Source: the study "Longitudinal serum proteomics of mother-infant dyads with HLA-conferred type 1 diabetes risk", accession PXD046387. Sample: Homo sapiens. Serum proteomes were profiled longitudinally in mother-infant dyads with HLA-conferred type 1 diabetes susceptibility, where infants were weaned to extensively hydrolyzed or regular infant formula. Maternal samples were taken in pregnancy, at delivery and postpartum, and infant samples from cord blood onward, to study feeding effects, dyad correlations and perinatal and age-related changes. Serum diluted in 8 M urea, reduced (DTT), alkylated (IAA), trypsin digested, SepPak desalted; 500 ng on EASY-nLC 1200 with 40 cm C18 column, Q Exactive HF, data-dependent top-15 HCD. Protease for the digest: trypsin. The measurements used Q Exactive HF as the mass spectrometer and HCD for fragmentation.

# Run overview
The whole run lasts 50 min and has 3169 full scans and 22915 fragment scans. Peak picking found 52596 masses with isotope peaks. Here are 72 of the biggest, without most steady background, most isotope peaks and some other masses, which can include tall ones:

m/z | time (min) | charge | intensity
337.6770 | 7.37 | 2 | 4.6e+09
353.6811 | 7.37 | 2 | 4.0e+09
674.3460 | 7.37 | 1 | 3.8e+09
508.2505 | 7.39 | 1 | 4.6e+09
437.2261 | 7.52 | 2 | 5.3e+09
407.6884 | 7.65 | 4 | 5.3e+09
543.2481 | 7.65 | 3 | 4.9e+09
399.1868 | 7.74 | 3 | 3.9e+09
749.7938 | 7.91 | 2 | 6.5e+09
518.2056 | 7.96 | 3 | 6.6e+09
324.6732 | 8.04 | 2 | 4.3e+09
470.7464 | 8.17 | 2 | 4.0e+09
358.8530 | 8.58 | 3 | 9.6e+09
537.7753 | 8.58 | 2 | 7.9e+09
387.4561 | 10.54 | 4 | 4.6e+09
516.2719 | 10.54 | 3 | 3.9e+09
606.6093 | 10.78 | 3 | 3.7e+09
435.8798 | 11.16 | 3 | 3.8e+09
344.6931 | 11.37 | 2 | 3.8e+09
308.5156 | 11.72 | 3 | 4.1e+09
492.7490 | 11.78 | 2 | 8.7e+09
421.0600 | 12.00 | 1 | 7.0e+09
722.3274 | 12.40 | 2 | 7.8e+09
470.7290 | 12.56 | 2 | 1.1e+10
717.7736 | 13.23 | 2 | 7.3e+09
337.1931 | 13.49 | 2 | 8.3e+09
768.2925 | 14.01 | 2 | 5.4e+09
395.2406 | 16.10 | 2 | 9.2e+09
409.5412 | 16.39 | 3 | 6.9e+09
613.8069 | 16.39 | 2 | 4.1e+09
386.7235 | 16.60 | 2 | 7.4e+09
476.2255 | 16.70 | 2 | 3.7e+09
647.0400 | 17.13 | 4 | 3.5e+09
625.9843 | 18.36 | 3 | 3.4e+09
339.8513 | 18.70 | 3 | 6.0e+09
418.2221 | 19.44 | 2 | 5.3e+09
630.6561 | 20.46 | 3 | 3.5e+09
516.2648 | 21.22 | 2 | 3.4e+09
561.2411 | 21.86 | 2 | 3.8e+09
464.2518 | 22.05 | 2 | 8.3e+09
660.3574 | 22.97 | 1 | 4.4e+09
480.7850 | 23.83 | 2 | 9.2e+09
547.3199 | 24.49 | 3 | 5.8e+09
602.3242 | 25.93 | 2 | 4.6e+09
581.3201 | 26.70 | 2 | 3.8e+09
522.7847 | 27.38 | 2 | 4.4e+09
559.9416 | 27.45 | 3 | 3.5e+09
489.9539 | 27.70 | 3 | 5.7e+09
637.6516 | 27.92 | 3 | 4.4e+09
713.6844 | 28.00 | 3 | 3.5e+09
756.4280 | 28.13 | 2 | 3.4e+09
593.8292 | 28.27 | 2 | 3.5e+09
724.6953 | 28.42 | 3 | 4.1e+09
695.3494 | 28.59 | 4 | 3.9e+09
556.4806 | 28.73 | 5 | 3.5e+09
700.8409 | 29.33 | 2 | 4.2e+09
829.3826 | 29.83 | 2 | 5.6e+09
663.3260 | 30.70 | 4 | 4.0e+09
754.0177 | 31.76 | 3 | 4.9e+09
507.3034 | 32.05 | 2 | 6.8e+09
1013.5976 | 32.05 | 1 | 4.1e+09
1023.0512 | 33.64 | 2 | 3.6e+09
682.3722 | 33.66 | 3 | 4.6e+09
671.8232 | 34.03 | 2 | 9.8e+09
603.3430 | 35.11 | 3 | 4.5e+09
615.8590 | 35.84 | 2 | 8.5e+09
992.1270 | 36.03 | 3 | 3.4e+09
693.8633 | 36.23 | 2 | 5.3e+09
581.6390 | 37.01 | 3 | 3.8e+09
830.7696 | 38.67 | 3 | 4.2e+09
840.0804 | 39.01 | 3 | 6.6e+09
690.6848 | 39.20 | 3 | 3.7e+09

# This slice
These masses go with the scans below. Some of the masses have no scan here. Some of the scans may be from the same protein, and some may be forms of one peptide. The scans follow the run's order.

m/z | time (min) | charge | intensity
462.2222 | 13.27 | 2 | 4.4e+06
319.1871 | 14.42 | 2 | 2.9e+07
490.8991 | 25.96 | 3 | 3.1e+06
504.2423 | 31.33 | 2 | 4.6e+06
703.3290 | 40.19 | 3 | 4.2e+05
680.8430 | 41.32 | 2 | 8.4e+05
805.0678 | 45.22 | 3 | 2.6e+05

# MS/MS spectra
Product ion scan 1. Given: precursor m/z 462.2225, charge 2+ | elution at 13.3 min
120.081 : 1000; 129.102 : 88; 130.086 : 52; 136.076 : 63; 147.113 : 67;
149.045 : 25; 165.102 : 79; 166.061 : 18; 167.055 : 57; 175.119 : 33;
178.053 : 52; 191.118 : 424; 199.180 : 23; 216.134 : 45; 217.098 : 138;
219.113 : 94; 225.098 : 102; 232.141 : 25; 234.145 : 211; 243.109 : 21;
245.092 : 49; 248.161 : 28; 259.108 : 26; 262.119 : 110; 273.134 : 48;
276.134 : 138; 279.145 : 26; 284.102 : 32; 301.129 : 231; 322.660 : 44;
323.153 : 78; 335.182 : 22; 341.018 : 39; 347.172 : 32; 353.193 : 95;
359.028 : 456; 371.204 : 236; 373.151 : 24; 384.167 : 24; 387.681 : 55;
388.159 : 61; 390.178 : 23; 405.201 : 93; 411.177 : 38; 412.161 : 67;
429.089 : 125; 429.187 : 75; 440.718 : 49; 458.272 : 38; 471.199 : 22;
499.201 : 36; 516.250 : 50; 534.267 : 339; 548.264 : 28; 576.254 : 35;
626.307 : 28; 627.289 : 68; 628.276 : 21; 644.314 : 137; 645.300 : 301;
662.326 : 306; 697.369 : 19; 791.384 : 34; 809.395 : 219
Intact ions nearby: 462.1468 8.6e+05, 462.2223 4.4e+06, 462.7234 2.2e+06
Peptide candidates:
1) [Carbamyl]-AFQYHSK - 0.85
2) something else - 0.15
Source protein: Plasminogen (PLG, P00747) (or a close relative)
Peaks accounted for: 120.081: Imm-F | 534.267: y4+ | 662.326: y5+ | 645.300: y5-NH3+ | 371.204: y3+ | 301.129: internal YH | 809.395: y6+ | 234.145: y2+ | 276.134: internal FQ | 644.314: y5-H2O+ | 262.119: b2+ | 225.098: internal HS | 353.193: y3-H2O+ | 405.201: y6++ | 129.102: y1-H2O+ | 323.153: y5-NH3++ | 429.187: internal QYH | 147.113: y1+ | 136.076: Imm-Y | 388.159: internal YHS | 130.086: y1-NH3+ | 273.134: internal YH-CO | 216.134: y2-H2O+ | 322.660: y5-H2O++ | 576.254: internal FQYH | 791.384: y6-H2O+ | 373.151: b3-NH3+ | 390.178: b3+

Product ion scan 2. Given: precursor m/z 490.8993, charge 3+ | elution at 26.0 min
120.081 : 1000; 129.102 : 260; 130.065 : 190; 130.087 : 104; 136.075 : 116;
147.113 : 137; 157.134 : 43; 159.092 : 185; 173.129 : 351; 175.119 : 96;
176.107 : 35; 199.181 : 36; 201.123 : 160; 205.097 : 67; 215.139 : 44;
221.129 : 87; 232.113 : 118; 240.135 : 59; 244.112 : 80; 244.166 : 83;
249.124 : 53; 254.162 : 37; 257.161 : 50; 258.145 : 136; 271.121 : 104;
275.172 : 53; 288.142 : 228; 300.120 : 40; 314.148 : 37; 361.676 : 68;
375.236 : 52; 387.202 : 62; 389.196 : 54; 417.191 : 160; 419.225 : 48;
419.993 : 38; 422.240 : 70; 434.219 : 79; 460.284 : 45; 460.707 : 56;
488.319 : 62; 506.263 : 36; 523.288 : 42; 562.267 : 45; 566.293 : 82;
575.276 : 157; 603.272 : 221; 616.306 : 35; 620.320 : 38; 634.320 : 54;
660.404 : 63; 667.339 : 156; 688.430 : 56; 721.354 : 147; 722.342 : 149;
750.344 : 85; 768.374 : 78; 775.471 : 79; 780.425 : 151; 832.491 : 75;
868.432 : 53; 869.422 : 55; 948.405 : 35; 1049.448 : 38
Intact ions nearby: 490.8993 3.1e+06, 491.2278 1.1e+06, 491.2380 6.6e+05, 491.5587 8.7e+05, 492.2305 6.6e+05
Peptide candidates:
1) MREWFSE[Dehydrated]TFQK - 0.80
2) MREWFS[Dehydrated]ETFQK - 0.10
Source protein: Apolipoprotein C-I (APOC1, P02654)
Peaks accounted for (first sequence): 120.081: Imm-F | 129.102: y1-H2O+ | 603.272: b4+ | 159.092: Imm-W | 417.191: b3+ | 575.276: a4+ | 722.342: a5+ | 721.354: y6+ | 147.113: y1+ | 258.145: y2-NH3+ | 271.121: b2-NH3+ | 130.087: y1-NH3+ | 221.129: internal TF-CO | 750.344: b5+ | 422.240: y3+ | 634.320: y5+ | 389.196: a3+ | 249.124: internal TF | 275.172: y2+ | 257.161: y2-H2O+ | 523.288: y4+ | 300.120: internal SE[Dehydrated]T | 1049.448: b8+ | 506.263: y4-NH3+ | 948.405: b7+ | 616.306: y5-H2O+

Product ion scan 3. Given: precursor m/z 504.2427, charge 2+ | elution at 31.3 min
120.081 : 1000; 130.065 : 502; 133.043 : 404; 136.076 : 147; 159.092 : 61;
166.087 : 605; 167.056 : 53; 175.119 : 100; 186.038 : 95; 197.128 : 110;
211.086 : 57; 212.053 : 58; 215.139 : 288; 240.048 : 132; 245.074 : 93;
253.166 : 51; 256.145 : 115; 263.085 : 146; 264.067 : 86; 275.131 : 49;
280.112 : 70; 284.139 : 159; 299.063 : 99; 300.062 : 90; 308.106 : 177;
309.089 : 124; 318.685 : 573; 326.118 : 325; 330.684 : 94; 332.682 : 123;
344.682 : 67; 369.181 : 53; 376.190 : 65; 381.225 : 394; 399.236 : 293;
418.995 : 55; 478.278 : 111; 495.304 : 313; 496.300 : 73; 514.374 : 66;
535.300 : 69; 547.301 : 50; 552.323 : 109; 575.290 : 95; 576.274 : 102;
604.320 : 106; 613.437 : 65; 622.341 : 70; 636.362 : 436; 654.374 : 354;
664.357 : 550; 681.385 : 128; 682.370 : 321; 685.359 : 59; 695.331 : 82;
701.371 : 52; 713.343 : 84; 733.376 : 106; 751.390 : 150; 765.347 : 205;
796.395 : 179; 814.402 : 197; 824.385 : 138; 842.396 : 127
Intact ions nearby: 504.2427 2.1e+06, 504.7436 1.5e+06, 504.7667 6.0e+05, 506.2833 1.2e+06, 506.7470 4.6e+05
Peptide candidates:
1) ELRPWC[Carbamidomethyl]F - 0.95
Source protein: Plasminogen (PLG, P00747)
Peaks accounted for: 120.081: Imm-F | 166.087: y1+ | 664.357: b5-H2O+ | 133.043: Imm-C(cam) | 381.225: b3-H2O+ | 654.374: a5+ | 326.118: y2+ | 682.370: b5+ | 399.236: b3+ | 215.139: a2+ | 765.347: y5+ | 814.402: a6+ | 308.106: y2-H2O+ | 284.139: internal PW | 824.385: b6-H2O+ | 842.396: b6+ | 332.682: b5-H2O++ | 256.145: internal PW-CO | 478.278: b4-H2O+ | 159.092: Imm-W

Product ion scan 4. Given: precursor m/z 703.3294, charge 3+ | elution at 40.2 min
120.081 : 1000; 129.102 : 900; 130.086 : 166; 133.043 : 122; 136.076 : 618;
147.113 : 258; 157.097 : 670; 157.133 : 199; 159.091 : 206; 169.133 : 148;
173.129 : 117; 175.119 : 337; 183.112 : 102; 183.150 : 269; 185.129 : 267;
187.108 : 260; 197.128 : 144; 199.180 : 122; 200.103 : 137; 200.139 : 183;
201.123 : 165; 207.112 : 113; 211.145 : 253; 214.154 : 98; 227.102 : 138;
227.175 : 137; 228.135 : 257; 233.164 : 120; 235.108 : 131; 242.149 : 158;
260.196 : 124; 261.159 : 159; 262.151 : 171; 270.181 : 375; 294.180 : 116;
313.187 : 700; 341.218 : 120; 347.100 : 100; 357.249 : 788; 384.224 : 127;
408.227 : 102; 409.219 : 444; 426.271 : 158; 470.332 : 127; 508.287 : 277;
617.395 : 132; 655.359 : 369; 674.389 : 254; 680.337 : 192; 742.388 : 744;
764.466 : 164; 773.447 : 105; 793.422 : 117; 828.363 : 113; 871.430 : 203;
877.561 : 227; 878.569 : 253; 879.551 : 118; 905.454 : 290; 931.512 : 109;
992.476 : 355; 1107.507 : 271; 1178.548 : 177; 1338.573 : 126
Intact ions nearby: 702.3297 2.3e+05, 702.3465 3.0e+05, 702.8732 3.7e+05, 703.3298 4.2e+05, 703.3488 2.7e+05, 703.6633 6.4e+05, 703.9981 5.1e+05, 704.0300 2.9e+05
Peptide candidates:
1) [Carbamyl]-LLNLDGTC[Carbamidomethyl]ADSYSFVFSR - 0.85
2) something else - 0.15
Source protein: Retinol-binding protein 4 (RBP4, P02753)
Peaks accounted for: 120.081: Imm-F | 129.102: a1+ | 742.388: y6+ | 157.097: b1+ | 136.076: Imm-Y | 409.219: y3+ | 270.181: b2+ | 655.359: y5+ | 992.476: y8+ | 175.119: y1+ | 905.454: y7+ | 508.287: y4+ | 1107.507: y9+ | 228.135: internal LN | 200.139: internal LN-CO | 1178.548: y10+ | 262.151: y2+ | 235.108: internal SF | 384.224: b3+ | 1338.573: y11+ | 133.043: Imm-C(cam) | 341.218: internal LNL | 207.112: internal SF-CO | 347.100: internal C[Carbamidomethyl]AD

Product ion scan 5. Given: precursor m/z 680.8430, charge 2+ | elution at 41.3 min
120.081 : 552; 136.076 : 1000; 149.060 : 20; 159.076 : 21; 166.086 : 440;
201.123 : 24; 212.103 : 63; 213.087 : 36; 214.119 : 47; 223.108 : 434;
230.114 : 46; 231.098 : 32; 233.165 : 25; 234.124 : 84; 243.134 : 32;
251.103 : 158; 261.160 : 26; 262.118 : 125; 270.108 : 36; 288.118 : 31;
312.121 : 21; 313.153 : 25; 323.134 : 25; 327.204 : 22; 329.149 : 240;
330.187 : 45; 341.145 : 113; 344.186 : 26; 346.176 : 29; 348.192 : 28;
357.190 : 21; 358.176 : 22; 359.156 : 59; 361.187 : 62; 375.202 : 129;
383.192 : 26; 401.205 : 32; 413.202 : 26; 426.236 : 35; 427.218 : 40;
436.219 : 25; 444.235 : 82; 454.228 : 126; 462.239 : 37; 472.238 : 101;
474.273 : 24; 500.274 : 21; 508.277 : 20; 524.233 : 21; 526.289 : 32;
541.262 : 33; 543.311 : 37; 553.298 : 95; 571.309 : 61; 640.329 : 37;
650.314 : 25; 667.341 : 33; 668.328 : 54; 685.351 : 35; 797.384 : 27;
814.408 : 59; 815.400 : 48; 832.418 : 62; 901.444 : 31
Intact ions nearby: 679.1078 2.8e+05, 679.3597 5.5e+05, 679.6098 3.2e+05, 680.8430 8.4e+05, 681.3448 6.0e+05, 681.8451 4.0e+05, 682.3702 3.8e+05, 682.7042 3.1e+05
Peptide candidates:
1) AGTELVNFLSYF - 0.99
Source protein: Apolipoprotein A-II (APOA2, P02652)
Peaks accounted for: 136.076: Imm-Y | 120.081: Imm-F | 166.086: y1+ | 223.108: internal SY-CO | 329.149: y2+ | 251.103: internal SY | 375.202: internal NFL | 454.228: b5-H2O+ | 262.118: internal NF | 341.145: b4-H2O+ | 472.238: b5+ | 553.298: b6-H2O+ | 234.124: internal NF-CO | 212.103: b3-H2O+ | 832.418: b8+ | 361.187: internal VNF | 571.309: b6+ | 814.408: b8-H2O+ | 359.156: b4+ | 668.328: b7-NH3+ | 815.400: b8-NH3+ | 214.119: internal VN | 230.114: b3+ | 543.311: a6+ | 213.087: internal TE-H2O | 270.108: internal GTE-H2O | 685.351: b7+ | 667.341: b7-H2O+ | 231.098: internal TE | 401.205: internal GTEL | 243.134: internal EL | 288.118: internal GTE | 348.192: internal FLS | 261.160: internal FL | 233.165: internal FL-CO | 474.273: internal LVNF | 201.123: internal LS | 327.204: internal LVN | 159.076: internal GT

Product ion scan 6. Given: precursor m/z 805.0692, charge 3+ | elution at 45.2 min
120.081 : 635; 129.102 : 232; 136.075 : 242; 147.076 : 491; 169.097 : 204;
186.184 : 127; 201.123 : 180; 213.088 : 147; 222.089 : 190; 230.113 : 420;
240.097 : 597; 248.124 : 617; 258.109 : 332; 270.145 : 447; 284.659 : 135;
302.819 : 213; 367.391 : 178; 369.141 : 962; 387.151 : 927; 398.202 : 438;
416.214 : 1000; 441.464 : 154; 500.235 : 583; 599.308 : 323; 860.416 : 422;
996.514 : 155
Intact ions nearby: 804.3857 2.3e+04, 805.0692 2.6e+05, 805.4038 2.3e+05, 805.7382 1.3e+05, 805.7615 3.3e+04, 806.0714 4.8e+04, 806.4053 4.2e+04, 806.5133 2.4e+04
Peptide candidates:
1) [Formyl]-AGTELVNFLSYFVELGTQPATQ - 0.40
2) something else - 0.60
Source protein: Apolipoprotein A-II (APOA2, P02652), if the peptide is right
Peaks accounted for: 416.214: y4+ | 369.141: b4-H2O+ | 387.151: b4+ | 120.081: Imm-F | 248.124: y2+ | 240.097: b3-H2O+ | 500.235: b5+ | 147.076: y1+ | 270.145: internal PAT | 398.202: y4-H2O+ | 860.416: b8+ | 230.113: a3+ | 258.109: b3+ | 599.308: b6+ | 136.075: Imm-Y | 169.097: internal PA | 201.123: internal LS

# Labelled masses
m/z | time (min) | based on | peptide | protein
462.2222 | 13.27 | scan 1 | [Carbamyl]-AFQYHSK | PLG (or a close relative)
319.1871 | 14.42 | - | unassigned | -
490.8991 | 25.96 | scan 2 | MREWFSE[Dehydrated]TFQK (site uncertain) | APOC1
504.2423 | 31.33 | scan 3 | ELRPWC[Carbamidomethyl]F | PLG
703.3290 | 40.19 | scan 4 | [Carbamyl]-LLNLDGTC[Carbamidomethyl]ADSYSFVFSR | RBP4
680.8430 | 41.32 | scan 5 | AGTELVNFLSYF | APOA2
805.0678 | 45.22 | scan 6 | [Formyl]-AGTELVNFLSYFVELGTQPATQ (only a guess) | APOA2, if the peptide is right

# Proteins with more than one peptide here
- Scans 1 and 3: 2 peptides of Plasminogen (PLG, P00747). These scans cover residues 63-69 and 240-246 of its 810 residues. 1 of the peptides could also come from a close relative.